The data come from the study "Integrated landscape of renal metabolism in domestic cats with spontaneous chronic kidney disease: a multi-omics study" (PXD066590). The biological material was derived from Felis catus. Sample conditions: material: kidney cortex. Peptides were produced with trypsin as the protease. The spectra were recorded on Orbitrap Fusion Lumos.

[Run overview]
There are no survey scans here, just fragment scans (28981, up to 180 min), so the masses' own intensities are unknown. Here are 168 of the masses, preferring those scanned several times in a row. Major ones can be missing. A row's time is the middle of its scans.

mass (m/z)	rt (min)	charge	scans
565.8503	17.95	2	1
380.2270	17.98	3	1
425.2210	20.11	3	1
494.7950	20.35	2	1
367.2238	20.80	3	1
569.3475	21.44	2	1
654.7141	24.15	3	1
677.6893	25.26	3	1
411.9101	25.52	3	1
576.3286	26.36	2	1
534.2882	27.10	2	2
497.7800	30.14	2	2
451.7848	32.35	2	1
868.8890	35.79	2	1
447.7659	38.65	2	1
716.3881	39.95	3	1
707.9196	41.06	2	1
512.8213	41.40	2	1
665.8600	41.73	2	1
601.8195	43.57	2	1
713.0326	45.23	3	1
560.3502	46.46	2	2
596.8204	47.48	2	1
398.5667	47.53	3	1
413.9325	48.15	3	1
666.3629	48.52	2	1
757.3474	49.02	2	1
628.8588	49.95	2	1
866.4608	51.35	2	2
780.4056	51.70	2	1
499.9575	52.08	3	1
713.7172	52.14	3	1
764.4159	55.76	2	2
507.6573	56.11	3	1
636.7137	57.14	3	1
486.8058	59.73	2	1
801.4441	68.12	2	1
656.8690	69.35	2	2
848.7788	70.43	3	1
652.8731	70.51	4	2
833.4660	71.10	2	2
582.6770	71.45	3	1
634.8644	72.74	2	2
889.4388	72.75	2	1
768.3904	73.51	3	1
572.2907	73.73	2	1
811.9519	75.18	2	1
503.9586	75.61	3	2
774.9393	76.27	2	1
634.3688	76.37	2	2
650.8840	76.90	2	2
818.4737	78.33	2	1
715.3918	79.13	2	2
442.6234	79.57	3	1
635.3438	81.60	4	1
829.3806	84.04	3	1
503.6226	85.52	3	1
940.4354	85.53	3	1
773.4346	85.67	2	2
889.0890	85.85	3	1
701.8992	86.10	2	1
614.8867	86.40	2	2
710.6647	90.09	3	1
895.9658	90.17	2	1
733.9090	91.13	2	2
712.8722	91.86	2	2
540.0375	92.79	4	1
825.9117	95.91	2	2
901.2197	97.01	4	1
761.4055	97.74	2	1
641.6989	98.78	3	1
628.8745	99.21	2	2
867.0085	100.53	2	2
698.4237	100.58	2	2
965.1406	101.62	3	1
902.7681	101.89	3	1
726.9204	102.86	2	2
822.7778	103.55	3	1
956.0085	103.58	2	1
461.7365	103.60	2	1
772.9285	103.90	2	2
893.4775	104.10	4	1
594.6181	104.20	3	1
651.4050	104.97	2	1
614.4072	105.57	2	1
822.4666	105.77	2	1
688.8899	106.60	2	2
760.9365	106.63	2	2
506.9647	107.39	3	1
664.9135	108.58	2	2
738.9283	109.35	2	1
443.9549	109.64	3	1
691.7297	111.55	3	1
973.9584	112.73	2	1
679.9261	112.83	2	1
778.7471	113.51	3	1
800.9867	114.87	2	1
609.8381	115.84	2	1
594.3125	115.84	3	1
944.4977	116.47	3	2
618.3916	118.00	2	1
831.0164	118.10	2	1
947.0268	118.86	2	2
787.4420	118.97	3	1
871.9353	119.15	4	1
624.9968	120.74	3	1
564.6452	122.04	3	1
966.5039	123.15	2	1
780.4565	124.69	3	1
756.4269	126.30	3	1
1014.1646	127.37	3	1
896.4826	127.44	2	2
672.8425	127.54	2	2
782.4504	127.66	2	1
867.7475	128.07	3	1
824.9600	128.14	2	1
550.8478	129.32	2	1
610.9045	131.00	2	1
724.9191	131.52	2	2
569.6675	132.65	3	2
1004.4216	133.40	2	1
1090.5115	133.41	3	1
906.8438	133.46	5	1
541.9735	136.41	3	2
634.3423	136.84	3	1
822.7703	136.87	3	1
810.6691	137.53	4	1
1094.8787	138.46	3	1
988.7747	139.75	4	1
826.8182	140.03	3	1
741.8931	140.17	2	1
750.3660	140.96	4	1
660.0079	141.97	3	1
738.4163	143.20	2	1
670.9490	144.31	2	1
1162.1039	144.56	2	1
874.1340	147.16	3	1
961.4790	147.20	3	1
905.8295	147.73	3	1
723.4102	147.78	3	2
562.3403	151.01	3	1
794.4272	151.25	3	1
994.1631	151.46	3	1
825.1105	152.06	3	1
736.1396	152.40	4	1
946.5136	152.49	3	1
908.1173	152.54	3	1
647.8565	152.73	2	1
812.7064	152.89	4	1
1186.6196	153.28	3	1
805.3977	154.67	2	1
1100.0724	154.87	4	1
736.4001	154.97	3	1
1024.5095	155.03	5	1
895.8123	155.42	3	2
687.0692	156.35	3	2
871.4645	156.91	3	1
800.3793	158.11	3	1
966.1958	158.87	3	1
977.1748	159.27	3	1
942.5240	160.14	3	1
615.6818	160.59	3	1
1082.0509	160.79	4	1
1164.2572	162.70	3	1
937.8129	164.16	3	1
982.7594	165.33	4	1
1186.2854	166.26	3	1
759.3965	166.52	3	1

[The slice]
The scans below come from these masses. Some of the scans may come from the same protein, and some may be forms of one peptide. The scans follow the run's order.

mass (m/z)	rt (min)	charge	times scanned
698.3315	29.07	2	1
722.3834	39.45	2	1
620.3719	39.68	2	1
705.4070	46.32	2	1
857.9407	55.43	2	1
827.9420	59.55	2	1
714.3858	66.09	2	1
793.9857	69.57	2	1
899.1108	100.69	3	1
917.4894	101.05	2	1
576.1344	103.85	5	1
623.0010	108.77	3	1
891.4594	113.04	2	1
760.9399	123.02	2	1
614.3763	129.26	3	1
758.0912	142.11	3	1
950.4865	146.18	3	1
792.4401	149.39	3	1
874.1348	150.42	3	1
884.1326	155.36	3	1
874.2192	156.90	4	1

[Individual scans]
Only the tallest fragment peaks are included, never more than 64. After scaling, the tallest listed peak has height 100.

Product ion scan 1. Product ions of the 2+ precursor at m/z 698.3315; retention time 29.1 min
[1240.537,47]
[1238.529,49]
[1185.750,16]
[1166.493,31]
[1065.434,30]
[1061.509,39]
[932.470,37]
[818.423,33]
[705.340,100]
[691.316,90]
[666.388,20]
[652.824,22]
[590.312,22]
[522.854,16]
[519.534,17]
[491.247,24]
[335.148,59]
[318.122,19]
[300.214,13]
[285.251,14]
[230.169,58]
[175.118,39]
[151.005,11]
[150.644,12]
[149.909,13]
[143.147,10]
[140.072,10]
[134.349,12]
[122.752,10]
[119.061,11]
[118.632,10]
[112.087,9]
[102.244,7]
Assigned peaks: y1 +R at 175.118, y2 +C(cam) at 335.148, y5 +INE at 691.316, y8 +C(cam)VD at 1065.434, b2 +(tmt)-TC(cam) at 491.247, b3 +V at 590.312, b4 +D at 705.340, b5 +I at 818.423, b6 +N at 932.470, b7 +E at 1061.509, y2-NH3 at 318.122, imm(R-NH3) at 112.087, tag ion at 230.169
Assignment: (tmt)-TC(cam)VDINEC(cam)R
ID confidence: firm, 99%

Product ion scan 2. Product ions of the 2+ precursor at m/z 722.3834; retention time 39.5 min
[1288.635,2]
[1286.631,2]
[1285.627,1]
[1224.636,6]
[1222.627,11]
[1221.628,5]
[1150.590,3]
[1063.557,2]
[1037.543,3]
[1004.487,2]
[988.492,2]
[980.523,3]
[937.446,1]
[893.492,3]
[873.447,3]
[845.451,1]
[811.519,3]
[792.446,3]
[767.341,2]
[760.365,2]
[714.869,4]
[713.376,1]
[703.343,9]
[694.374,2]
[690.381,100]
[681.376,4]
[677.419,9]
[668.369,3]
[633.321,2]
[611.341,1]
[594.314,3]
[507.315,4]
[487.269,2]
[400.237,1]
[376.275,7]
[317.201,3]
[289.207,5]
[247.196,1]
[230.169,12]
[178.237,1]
Assigned peaks: y1 +K(tmt) at 376.275, y2 +M at 507.315, y4 +GL at 677.419, y5 +D at 792.446, y6 +T at 893.492, y7 +S at 980.523, b1 +(tmt)-S at 317.201, b5 at 767.341, b7 +GL at 937.446, y8-CH4SO at 1063.557, b2-CH4SO at 400.237, b3-CH4SO at 487.269, b5-CH4SO at 703.343, b6-CH4SO at 760.365, b7-CH4SO at 873.447, b8-CH4SO at 1004.487, a1 at 289.207, parent-CH4SO(2+) at 690.381, parent-H2O(2+) at 713.376, tag ion at 230.169
Assignment: (tmt)-SM(ox)STDGLMK(tmt)
ID confidence: firm, 99%

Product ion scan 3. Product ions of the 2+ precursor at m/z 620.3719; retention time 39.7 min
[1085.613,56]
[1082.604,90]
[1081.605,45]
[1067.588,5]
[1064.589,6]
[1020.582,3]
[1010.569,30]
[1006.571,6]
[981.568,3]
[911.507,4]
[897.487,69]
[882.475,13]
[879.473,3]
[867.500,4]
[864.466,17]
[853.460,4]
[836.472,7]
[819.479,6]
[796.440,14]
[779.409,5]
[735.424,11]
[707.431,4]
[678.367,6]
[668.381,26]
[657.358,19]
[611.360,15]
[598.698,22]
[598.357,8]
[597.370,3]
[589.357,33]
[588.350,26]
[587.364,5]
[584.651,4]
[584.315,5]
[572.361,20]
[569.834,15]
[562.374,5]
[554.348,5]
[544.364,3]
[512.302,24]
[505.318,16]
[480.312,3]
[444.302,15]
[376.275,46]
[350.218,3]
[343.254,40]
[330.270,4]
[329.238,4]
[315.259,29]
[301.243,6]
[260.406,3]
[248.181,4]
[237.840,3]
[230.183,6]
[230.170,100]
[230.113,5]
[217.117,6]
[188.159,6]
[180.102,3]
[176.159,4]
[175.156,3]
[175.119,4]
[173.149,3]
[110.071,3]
Assigned peaks: nothing assigned
Assignment: unknown

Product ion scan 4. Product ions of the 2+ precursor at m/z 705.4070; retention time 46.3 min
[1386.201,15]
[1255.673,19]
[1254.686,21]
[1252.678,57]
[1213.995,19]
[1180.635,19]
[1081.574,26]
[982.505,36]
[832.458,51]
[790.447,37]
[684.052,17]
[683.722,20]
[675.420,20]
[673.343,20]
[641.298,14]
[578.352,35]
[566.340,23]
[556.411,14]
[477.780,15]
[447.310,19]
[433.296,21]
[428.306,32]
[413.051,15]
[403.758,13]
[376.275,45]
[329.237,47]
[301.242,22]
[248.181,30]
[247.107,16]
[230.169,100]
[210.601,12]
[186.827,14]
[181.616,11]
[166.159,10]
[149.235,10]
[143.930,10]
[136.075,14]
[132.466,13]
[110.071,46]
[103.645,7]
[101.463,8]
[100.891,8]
Assigned peaks: y1 +K(tmt) at 376.275, y2 +A at 447.310, y3 +M at 578.352, y7 at 982.505, y8 +V at 1081.574, b1 +(tmt)-V at 329.237, b2 +V at 428.306, b6 at 832.458, a1 at 301.242, tag ion at 230.169
Assignment: (tmt)-VVTSTDMAK(tmt)
ID confidence: firm, 99%

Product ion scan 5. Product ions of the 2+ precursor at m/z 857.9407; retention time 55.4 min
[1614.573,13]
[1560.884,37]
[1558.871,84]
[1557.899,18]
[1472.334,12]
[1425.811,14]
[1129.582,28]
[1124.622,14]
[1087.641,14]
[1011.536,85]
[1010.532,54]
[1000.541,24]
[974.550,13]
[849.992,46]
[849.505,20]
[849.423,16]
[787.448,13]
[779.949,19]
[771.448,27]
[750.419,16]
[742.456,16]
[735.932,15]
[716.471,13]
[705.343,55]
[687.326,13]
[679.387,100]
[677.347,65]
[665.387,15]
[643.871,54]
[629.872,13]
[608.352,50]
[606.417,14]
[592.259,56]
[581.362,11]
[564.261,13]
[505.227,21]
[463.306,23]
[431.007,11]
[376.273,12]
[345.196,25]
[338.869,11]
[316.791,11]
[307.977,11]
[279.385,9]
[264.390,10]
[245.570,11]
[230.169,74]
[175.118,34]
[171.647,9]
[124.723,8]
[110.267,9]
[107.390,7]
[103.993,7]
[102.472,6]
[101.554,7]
Assigned peaks: y1 +K(tmt) at 376.273, y2 +S at 463.306, y4 +SE at 679.387, y5 +A at 750.419, y7 +PY at 1010.532, b1 +(tmt)-D at 345.196, b2 +C(cam) at 505.227, b3 +S at 592.259, b4 +L at 705.343, b4-H2O at 687.326, a3 at 564.261, a4 at 677.347, parent-NH3(2+) at 849.423, tag ion at 230.169
Assignment: (tmt)-DC(cam)SLPYASESK(tmt)
ID confidence: firm, 99%

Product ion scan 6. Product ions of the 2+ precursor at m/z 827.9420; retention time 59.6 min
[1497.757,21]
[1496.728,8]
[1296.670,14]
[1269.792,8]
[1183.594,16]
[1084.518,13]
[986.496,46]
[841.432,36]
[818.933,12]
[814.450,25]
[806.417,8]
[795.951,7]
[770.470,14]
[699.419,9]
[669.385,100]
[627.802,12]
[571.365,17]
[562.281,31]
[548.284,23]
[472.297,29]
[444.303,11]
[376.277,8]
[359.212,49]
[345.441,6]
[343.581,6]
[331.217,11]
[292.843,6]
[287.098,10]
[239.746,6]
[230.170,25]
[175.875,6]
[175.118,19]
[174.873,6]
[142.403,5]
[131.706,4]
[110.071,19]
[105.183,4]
Assigned peaks: y1 +R at 175.118, y5 at 669.385, y7 +GD at 841.432, y9 +QD at 1084.518, y10 +V at 1183.594, y11 +I at 1296.670, b1 +(tmt)-E at 359.212, b2 +I at 472.297, b3 +V at 571.365, b4 +Q at 699.419, b5 +D at 814.450, b7 +GD at 986.496, b8(2+) +H at 562.281, b9(2+) +M at 627.802, a1 at 331.217, a2 at 444.303, parent-H2O(2+) at 818.933, imm(H) at 110.071, tag ion at 230.170
Assignment: (tmt)-EIVQDGDHMIIR
ID confidence: firm, 99%

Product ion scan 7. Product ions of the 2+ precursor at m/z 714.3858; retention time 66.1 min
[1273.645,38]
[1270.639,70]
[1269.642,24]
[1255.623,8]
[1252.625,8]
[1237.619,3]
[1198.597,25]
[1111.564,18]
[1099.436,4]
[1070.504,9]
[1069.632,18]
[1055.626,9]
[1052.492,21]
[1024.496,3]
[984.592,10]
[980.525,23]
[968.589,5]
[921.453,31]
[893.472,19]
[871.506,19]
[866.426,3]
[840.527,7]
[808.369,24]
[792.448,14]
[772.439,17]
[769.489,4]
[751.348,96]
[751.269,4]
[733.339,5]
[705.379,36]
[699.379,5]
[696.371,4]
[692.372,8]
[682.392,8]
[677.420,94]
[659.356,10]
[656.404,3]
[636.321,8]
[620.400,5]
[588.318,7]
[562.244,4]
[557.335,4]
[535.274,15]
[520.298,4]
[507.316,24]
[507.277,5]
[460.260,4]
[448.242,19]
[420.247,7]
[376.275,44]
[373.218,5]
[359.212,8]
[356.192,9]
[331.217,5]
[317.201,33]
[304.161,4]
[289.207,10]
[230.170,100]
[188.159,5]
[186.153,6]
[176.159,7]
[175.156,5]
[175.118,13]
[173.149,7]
Relative to scan 2, the neutral mass is about 16.00 Da lighter. Recurring here: scan 2's b1, y1, y2, y4, y5 and y7. Shifted by that mass: that scan's b5 to 751.348, b7 to 921.453.
Assigned peaks: y1 +K(tmt) at 376.275, y2 +M at 507.316, y3 +L at 620.400, y4 +G at 677.420, y5 +D at 792.448, y7 +ST at 980.525, y8 +M at 1111.564, b1 +(tmt)-S at 317.201, b2 +M at 448.242, b3 +S at 535.274, b4 +T at 636.321, b5 +D at 751.348, b6 +G at 808.369, b7 +L at 921.453, b8 +M at 1052.492, b5-H2O at 733.339, a1 at 289.207, a2 at 420.247, a3 at 507.277, a8 at 1024.496, parent-H2O(2+) at 705.379, tag ion at 230.170
Assignment: (tmt)-SMSTDGLMK(tmt)
ID confidence: firm, 99%
Probably mixed in: (tmt)-ETQALVLAPTR (2+, m/z 714.42): y1 at 175.118, y3 at 373.218, b2 at 460.260, b3 at 588.318, y6 at 656.404, b4 at 659.356, y7 at 769.489, b5 at 772.439, y8 at 840.527, b6 at 871.506, y9 at 968.589, b7 at 984.592, b8 at 1055.626, y10 at 1069.632

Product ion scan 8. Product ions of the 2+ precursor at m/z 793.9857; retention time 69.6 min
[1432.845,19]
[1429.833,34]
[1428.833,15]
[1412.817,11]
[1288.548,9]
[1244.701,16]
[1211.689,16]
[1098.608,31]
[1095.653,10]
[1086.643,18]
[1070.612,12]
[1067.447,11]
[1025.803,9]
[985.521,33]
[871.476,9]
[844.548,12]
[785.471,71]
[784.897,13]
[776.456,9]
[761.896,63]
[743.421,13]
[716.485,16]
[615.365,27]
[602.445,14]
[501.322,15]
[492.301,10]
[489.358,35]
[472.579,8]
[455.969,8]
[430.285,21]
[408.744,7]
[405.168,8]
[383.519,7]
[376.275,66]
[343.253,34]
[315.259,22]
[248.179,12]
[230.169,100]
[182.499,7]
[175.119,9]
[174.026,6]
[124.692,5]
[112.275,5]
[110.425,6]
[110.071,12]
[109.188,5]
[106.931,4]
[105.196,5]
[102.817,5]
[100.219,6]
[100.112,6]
Assigned peaks: y1 +K(tmt) at 376.275, y2 +L at 489.358, y3 +I at 602.445, y4 +N at 716.485, y5 +Q at 844.548, y7 +NQ at 1086.643, y9 +SA at 1244.701, b1 +(tmt)-L at 343.253, b2 +S at 430.285, b3 +A at 501.322, b4 +N at 615.365, b5 +Q at 743.421, b6 +Q at 871.476, b7 +N at 985.521, b8 +I at 1098.608, b9 +L at 1211.689, a1 at 315.259, a8 at 1070.612, parent-NH3(2+) at 785.471, tag ion at 230.169
Assignment: (tmt)-LSANQQNILK(tmt)
ID confidence: firm, 99%

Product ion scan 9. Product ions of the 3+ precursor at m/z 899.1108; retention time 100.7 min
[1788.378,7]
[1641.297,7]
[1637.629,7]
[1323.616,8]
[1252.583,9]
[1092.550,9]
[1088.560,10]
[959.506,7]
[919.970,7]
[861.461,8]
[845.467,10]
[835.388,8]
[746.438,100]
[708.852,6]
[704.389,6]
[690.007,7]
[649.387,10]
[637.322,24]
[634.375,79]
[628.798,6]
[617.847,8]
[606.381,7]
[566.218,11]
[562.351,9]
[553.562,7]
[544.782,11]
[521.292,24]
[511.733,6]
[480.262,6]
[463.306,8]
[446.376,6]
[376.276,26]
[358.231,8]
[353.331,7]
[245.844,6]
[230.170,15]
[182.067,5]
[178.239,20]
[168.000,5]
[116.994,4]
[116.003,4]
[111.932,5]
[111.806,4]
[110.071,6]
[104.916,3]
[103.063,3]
Assigned peaks: y1 +K(tmt) at 376.276, y2 +W at 562.351, y3 +S at 649.387, y4 +P at 746.438, y5 +D at 861.461, y8 +SGS at 1092.550, y9 +C(cam) at 1252.583, y10 +A at 1323.616, b1 +(tmt)-Q at 358.231, b2 +Y at 521.292, b3 +L at 634.375, b5 +PN at 845.467, b6 +N at 959.506, b7 +E at 1088.560, a3 at 606.381, tag ion at 230.170
Assignment: (tmt)-QYLPNNEQGVAC(cam)SGSDPSWK(tmt)
ID confidence: firm, 99%

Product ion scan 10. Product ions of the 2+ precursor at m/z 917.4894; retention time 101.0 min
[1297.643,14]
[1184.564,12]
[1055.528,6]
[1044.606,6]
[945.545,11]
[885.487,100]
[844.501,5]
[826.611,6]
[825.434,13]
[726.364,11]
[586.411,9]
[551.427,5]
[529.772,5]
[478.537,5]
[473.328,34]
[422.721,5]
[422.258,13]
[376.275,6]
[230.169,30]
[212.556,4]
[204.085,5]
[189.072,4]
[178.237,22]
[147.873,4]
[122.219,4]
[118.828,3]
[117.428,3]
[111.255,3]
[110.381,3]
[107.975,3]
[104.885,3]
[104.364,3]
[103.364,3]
Assigned peaks: y1 +K(tmt) at 376.275, y2 +P at 473.328, y3 +L at 586.411, y5 +EE at 844.501, y6 +T at 945.545, y7 +V at 1044.606, b4-CH4SO at 726.364, b5-CH4SO at 825.434, b7-CH4SO at 1055.528, b8-CH4SO at 1184.564, b9-CH4SO at 1297.643, parent-CH4SO(2+) at 885.487, tag ion at 230.169
Assignment: (tmt)-M(ox)YSYVTEELPK(tmt)
ID confidence: firm, 99%

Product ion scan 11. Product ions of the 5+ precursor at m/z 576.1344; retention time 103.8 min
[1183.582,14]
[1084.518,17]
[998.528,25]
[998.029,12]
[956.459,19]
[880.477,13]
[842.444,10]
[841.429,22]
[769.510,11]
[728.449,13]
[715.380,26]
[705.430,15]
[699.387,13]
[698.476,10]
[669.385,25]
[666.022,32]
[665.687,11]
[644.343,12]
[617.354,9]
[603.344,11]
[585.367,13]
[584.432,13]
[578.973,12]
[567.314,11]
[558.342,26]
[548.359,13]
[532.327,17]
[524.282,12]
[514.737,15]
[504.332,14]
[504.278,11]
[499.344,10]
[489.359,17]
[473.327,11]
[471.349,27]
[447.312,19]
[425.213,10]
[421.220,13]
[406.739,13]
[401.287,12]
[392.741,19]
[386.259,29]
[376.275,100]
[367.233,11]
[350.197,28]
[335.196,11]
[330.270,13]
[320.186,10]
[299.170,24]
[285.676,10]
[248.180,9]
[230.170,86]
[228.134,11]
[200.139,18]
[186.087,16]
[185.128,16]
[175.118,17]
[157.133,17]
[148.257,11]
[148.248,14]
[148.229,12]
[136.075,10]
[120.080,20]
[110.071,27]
Relative to scan 6, this peptide measures about 1221.77 Da heavier. Recurring here: scan 6's y1, y5, y7, y9 and y10.
Assigned peaks: y1 +R at 175.118, y3 +II at 401.287, y4 +M at 532.327, y5 +H at 669.385, y5(2+) at 335.196, y7 +GD at 841.429, y7(2+) at 421.220, y8 +D at 956.459, y9 +Q at 1084.518, y10 +V at 1183.582, y15(2+) at 998.029, y15(3+) at 665.687, b2 +IA at 185.128, b3 +N at 299.170, a2 at 157.133, LLK(tmt) internal at 584.432, NLLK(tmt) internal at 698.476, PDK(tmt)E internal at 699.387, imm(H) at 110.071, tag ion at 230.170, y15(2+) isotope at 998.528
Assignment: IANLLK(tmt)PDK(tmt)EIVQDGDHMIIR
ID confidence: firm, 99%

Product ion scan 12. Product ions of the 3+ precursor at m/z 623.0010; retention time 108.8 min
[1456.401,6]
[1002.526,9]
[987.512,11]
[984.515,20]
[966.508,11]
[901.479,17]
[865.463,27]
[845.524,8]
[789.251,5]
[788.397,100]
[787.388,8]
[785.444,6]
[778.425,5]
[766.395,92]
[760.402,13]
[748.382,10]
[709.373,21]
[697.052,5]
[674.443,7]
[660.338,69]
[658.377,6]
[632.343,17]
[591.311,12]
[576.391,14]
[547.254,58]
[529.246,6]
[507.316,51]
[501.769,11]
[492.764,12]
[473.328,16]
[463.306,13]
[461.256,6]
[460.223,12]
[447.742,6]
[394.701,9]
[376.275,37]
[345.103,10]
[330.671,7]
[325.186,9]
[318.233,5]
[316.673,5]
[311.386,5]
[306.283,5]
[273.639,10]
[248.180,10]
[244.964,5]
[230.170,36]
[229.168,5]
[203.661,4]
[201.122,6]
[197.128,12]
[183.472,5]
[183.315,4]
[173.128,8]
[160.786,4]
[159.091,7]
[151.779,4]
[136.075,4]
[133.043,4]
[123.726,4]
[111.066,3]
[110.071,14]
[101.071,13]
Assigned peaks: y1 +K(tmt) at 376.275, y2 +M at 507.316, y4 +SD at 709.373, y5 +G at 766.395, y6 +V at 865.463, y7 +T at 966.508, b2 +(tmt)-DD at 460.223, b3 +S at 547.254, b4 +I at 660.338, b5 +Q at 788.397, b6 +I at 901.479, b7 +T at 1002.526, y5-H2O at 748.382, b3-H2O at 529.246, b7-H2O at 984.515, a4 at 632.343, a5 at 760.402, SI-CO internal at 173.128, SI internal at 201.122, imm(Q) at 101.071, tag ion at 230.170
Assignment: (tmt)-DDSIQITVGSDMK(tmt)
ID confidence: firm, 99%

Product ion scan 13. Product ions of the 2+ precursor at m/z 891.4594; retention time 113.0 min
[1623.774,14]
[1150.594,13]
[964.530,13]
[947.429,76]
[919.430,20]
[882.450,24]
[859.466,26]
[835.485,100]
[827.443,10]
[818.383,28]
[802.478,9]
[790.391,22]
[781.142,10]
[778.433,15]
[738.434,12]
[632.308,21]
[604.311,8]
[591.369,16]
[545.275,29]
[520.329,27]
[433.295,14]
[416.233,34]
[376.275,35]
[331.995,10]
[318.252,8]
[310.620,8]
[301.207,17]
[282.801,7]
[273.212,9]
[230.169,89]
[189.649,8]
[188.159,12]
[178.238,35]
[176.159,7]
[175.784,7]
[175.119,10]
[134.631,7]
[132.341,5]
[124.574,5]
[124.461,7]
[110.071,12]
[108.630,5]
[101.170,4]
Assigned peaks: nothing assigned
Assignment: unidentified

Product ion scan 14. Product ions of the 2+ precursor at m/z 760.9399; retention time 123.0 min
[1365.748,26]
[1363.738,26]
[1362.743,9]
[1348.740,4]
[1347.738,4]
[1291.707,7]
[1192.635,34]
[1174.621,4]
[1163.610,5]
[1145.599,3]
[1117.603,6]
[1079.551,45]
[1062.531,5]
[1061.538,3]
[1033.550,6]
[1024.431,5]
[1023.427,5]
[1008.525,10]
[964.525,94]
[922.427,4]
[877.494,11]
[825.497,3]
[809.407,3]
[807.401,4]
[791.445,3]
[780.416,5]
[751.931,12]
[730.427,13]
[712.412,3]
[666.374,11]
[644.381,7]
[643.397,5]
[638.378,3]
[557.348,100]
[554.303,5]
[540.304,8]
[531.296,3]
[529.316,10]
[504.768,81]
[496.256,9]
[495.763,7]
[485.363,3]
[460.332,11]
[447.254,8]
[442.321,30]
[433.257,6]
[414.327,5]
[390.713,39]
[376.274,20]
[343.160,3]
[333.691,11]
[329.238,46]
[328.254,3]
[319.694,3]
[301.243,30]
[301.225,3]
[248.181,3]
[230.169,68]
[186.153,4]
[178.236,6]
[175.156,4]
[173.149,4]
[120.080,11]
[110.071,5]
Assigned peaks: nothing assigned
Assignment: no reliable match

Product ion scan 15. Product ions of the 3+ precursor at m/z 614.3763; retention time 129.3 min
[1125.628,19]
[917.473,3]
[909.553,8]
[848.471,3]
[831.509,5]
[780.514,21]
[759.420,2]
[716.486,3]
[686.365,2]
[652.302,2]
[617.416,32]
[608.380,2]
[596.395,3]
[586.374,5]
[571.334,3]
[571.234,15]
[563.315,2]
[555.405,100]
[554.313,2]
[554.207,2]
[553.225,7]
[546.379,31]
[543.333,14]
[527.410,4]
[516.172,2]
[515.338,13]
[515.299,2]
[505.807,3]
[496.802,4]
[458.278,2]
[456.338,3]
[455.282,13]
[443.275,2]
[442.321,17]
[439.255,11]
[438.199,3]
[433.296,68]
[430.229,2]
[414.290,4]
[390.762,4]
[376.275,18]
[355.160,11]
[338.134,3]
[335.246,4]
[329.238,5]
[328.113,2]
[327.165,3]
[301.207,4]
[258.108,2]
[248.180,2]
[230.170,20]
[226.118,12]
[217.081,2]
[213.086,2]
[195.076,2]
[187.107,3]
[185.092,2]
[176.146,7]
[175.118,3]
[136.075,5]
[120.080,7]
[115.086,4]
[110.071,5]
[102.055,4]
Assigned peaks: nothing assigned
Assignment: no peptide assigned

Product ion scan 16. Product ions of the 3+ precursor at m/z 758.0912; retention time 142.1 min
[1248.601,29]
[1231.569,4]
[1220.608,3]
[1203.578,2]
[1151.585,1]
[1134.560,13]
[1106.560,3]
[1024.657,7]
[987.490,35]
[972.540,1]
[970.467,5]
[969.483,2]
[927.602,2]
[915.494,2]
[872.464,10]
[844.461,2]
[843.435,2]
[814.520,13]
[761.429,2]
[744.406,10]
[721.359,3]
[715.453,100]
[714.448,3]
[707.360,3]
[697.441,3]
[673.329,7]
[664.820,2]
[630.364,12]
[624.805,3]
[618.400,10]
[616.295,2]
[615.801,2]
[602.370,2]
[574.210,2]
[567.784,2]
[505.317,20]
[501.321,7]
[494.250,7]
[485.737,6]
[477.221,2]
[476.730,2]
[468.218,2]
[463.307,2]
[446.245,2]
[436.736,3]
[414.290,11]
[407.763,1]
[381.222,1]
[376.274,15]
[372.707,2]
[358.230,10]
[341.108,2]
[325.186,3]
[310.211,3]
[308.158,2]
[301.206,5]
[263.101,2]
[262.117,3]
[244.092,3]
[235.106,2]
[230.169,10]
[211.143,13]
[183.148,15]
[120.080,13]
Assigned peaks: y1 +K(tmt) at 376.274, y2 +E at 505.317, y3 +L at 618.400, y4 +P at 715.453, y4(2+) at 358.230, y5 +V at 814.520, y5(2+) at 407.763, y6 +L at 927.602, y7 +P at 1024.657, b1 +(tmt)-A at 301.206, b2 +L at 414.290, b3 +S at 501.321, b4 +E at 630.364, b5 +N at 744.406, b6 +Q at 872.464, b7 +D at 987.490, b8 +F at 1134.560, b9 +N at 1248.601, y4-H2O at 697.441, b7-H2O at 969.483, b7-NH3 at 970.467, b9-NH3 at 1231.569, a4 at 602.370, a8 at 1106.560, a9 at 1220.608, PL-CO internal at 183.148, PL internal at 211.143, DF-CO internal at 235.106, EN internal at 244.092, FN internal at 262.117, DF internal at 263.101, PLV internal at 310.211, NPL internal at 325.186, imm(F) at 120.080, tag ion at 230.169
Assignment: (tmt)-ALSENQDFNPLVPLEK(tmt)
ID confidence: firm, 99%

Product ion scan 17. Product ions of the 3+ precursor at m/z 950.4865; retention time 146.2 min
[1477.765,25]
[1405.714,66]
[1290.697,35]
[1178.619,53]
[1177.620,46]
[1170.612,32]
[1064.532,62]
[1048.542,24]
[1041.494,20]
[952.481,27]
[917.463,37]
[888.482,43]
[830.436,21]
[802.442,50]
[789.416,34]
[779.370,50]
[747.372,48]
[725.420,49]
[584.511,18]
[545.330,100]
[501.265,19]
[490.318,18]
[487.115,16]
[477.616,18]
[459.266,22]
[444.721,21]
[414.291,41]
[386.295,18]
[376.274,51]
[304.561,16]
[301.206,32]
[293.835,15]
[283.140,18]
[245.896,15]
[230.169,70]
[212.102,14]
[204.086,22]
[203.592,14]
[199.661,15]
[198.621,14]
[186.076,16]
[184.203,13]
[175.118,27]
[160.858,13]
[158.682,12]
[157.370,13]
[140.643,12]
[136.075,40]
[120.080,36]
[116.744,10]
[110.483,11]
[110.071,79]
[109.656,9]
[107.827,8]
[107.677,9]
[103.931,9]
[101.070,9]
Assigned peaks: y1 +R at 175.118, y4 +GNL at 459.266, y7 +ITE at 802.442, y8 +D at 917.463, y9 +F at 1064.532, y10 +I at 1177.620, y11 +I at 1290.697, b1 +(tmt)-A at 301.206, b2 +I at 414.291, b3 +M at 545.330, b5 +PM(ox) at 789.416, b6 +Y at 952.481, b12(2+) at 779.370, b5-CH4SO at 725.420, b6-CH4SO at 888.482, b9-CH4SO at 1170.612, a2 at 386.295, PAN internal at 283.140, imm(H) at 110.071, imm(F) at 120.080, imm(Y) at 136.075, tag ion at 230.169, y10 isotope at 1178.619
Assignment: (tmt)-AIMPM(ox)YPANHADIIFDITEGNLR isolated at M+2
ID confidence: good, 95%

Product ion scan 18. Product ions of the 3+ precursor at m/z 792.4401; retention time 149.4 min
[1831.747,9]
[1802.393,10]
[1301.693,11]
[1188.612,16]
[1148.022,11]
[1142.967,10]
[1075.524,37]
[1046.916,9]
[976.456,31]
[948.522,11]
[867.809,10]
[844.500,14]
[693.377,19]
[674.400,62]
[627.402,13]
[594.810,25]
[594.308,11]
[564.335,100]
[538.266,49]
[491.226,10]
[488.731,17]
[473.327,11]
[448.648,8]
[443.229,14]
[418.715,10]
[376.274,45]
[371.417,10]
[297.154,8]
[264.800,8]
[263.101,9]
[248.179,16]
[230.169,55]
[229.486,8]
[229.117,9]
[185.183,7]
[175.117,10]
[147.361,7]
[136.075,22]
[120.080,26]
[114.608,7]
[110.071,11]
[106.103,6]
Assigned peaks: y1 +K(tmt) at 376.274, y5 at 674.400, y7 +GL at 844.500, b6 at 976.456, b7 +V at 1075.524, b8 +I at 1188.612, b9 +L at 1301.693, tag ion at 230.169
Assignment: (tmt)-TIDQC(cam)EVILMVGLPGSGK(tmt)
ID confidence: good, 90%

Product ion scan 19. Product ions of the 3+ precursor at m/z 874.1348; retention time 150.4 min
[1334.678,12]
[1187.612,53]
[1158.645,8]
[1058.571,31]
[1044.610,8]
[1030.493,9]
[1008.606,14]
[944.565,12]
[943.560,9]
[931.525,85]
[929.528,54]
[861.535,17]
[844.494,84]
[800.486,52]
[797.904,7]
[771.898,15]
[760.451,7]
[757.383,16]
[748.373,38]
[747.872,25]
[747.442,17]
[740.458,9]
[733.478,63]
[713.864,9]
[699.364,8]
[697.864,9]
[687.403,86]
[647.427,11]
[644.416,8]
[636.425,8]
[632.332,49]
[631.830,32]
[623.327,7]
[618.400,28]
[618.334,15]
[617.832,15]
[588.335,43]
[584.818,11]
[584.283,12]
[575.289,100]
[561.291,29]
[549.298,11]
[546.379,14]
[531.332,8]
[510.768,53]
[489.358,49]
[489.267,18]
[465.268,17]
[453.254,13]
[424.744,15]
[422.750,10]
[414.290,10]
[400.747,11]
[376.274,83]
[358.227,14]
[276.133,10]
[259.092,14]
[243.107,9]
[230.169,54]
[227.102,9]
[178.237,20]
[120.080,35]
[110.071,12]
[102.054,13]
Assigned peaks: y1 +K(tmt) at 376.274, y2 +L at 489.358, y3 +E at 618.400, y4 +E at 747.442, y5 +P at 844.494, y5(2+) at 422.750, y6 +S at 931.525, y7 +I at 1044.610, y8 +N at 1158.645, b1 +(tmt)-Q at 358.227, b2 +M at 489.267, b3 +V at 588.335, b4 +V at 687.403, b5 +L at 800.486, b6 +E at 929.528, b7 +E at 1058.571, b8 +E at 1187.612, b9 +F at 1334.678, PE internal at 227.102, QN internal at 243.107, EE internal at 259.092, FQ internal at 276.133, imm(E) at 102.054, imm(F) at 120.080, tag ion at 230.169
Assignment: (tmt)-QMVVLEEEFQNISPEELK(tmt)
ID confidence: firm, 99%

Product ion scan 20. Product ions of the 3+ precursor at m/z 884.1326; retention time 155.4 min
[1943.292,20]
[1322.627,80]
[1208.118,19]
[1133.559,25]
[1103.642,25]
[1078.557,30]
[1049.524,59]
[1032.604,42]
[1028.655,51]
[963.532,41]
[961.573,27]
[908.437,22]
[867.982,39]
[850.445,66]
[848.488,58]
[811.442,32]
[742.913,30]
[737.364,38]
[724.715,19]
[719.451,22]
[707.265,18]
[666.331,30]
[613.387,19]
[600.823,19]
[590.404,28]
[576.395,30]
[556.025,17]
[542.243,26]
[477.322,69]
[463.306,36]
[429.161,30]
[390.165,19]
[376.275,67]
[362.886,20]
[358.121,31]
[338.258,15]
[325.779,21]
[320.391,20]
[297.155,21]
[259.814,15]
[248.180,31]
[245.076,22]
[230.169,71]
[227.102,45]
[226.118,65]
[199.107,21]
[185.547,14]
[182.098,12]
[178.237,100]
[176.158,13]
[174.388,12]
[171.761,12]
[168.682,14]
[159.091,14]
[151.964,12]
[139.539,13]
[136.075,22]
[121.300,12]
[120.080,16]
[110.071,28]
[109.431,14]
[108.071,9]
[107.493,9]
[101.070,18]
Assigned peaks: y1 +K(tmt) at 376.275, y2 +T at 477.322, y3 +L at 590.404, y4 +E at 719.451, y5 +E at 848.488, y6 +L at 961.573, y7 +A at 1032.604, y8 +A at 1103.642, b4 at 666.331, b5 +A at 737.364, b6 +L at 850.445, b7 +I at 963.532, b8 +D at 1078.557, b10 +ED at 1322.627, PQA internal at 297.155, imm(Q) at 101.070, imm(F) at 120.080, tag ion at 230.169
Assignment: (tmt)-SFSDALIDEDPQAALEELTK(tmt)
ID confidence: firm, 99%

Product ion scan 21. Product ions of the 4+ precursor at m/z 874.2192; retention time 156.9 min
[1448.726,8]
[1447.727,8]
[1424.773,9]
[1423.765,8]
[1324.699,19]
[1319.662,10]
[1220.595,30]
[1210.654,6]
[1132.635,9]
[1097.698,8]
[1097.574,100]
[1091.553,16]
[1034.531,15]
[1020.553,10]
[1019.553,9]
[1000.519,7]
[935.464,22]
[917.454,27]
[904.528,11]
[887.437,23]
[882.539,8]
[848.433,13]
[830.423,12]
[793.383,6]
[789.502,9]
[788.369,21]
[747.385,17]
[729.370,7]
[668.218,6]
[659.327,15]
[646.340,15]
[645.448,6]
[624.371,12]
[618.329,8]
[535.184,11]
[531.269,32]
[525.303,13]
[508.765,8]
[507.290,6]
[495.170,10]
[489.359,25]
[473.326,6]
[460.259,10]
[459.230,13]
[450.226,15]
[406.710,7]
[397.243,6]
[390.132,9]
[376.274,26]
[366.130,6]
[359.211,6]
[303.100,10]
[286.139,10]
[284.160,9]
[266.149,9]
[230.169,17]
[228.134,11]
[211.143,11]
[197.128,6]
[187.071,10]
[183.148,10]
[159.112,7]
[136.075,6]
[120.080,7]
Assigned peaks: y4 at 531.269, y5 +Q at 659.327, y6 +E at 788.369, y7 +V at 887.437, y8 +L at 1000.519, y9 +P at 1097.574, y10 +L at 1210.654, y11 +N at 1324.699, y12 +V at 1423.765, y26(2+) at 1424.773, b1 +(tmt)-E at 359.211, b2 +T at 460.259, b3 +W at 646.340, b4 +T at 747.385, b5 +T at 848.433, b6 +S at 935.464, b7 +V at 1034.531, b8 +G at 1091.553, b9 +E at 1220.595, b10 +V at 1319.662, b11 +Q at 1447.727, b4-H2O at 729.370, b5-H2O at 830.423, b6-H2O at 917.454, LP-CO internal at 183.148, GE internal at 187.071, PV internal at 197.128, LP internal at 211.143, VQ internal at 228.134, PSV-H2O internal at 266.149, PSV internal at 284.160, VGE internal at 286.139, PSVL internal at 397.243, PSVLQ internal at 525.303, PSVLQV internal at 624.371, tag ion at 230.169, b11 isotope at 1448.726
Assignment: (tmt)-ETWTTSVGEVQPSVLQVVNLPLVEQPVC(cam)R
ID confidence: firm, 99%

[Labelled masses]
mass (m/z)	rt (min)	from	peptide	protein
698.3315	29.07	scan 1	(tmt)-TC(cam)VDINEC(cam)R	FBLN1
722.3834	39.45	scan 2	(tmt)-SM(ox)STDGLMK(tmt)	Citrate synthase (A0ABI7ZYG6)
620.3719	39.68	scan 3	unassigned	-
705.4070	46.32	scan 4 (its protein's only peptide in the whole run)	(tmt)-VVTSTDMAK(tmt)	Chloride channel protein (A0ABI8ANA9) (rests on one peptide)
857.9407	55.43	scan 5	(tmt)-DC(cam)SLPYASESK(tmt)	FBLN1
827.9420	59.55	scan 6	(tmt)-EIVQDGDHMIIR	RBP1
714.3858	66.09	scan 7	(tmt)-SMSTDGLMK(tmt)	Citrate synthase (A0ABI7ZYG6)
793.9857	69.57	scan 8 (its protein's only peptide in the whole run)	(tmt)-LSANQQNILK(tmt)	TMEM33 (rests on one peptide)
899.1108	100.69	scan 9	(tmt)-QYLPNNEQGVAC(cam)SGSDPSWK(tmt)	CIAO1
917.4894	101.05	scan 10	(tmt)-M(ox)YSYVTEELPK(tmt)	ESD
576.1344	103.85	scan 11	IANLLK(tmt)PDK(tmt)EIVQDGDHMIIR	RBP1
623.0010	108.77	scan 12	(tmt)-DDSIQITVGSDMK(tmt)	AASS
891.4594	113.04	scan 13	unassigned	-
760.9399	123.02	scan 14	unassigned	-
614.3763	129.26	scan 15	unassigned	-
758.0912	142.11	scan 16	(tmt)-ALSENQDFNPLVPLEK(tmt)	Prothrombin (A0ABI7XSQ2)
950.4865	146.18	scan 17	(tmt)-AIMPM(ox)YPANHADIIFDITEGNLR isolated at M+2	FBLN1
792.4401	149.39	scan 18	(tmt)-TIDQC(cam)EVILMVGLPGSGK(tmt)	HNRNPUL2
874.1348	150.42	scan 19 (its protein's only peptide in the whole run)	(tmt)-QMVVLEEEFQNISPEELK(tmt)	POLR2E (rests on one peptide)
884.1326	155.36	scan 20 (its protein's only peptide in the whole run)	(tmt)-SFSDALIDEDPQAALEELTK(tmt)	SUGT1 (rests on one peptide)
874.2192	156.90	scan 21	(tmt)-ETWTTSVGEVQPSVLQVVNLPLVEQPVC(cam)R	Prothrombin (A0ABI7XSQ2)

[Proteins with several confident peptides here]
- Scans 1, 5 and 17: 3 peptides of Fibulin-1 (FBLN1, A0ABI7Y0U6). These scans cover residues 48-58, 398-406 and 622-644 of its 705 residues.
- Scans 6 and 11: 2 peptides of Cytosolic fatty-acid binding proteins domain-containing protein (RBP1, A0ABI7XRT8). These scans cover residues 33-53 of its 135 residues.
- Scans 16 and 21: 2 peptides of Prothrombin (F2, A0ABI7XSQ2). These scans cover residues 245-260 and 509-537 of its 622 residues.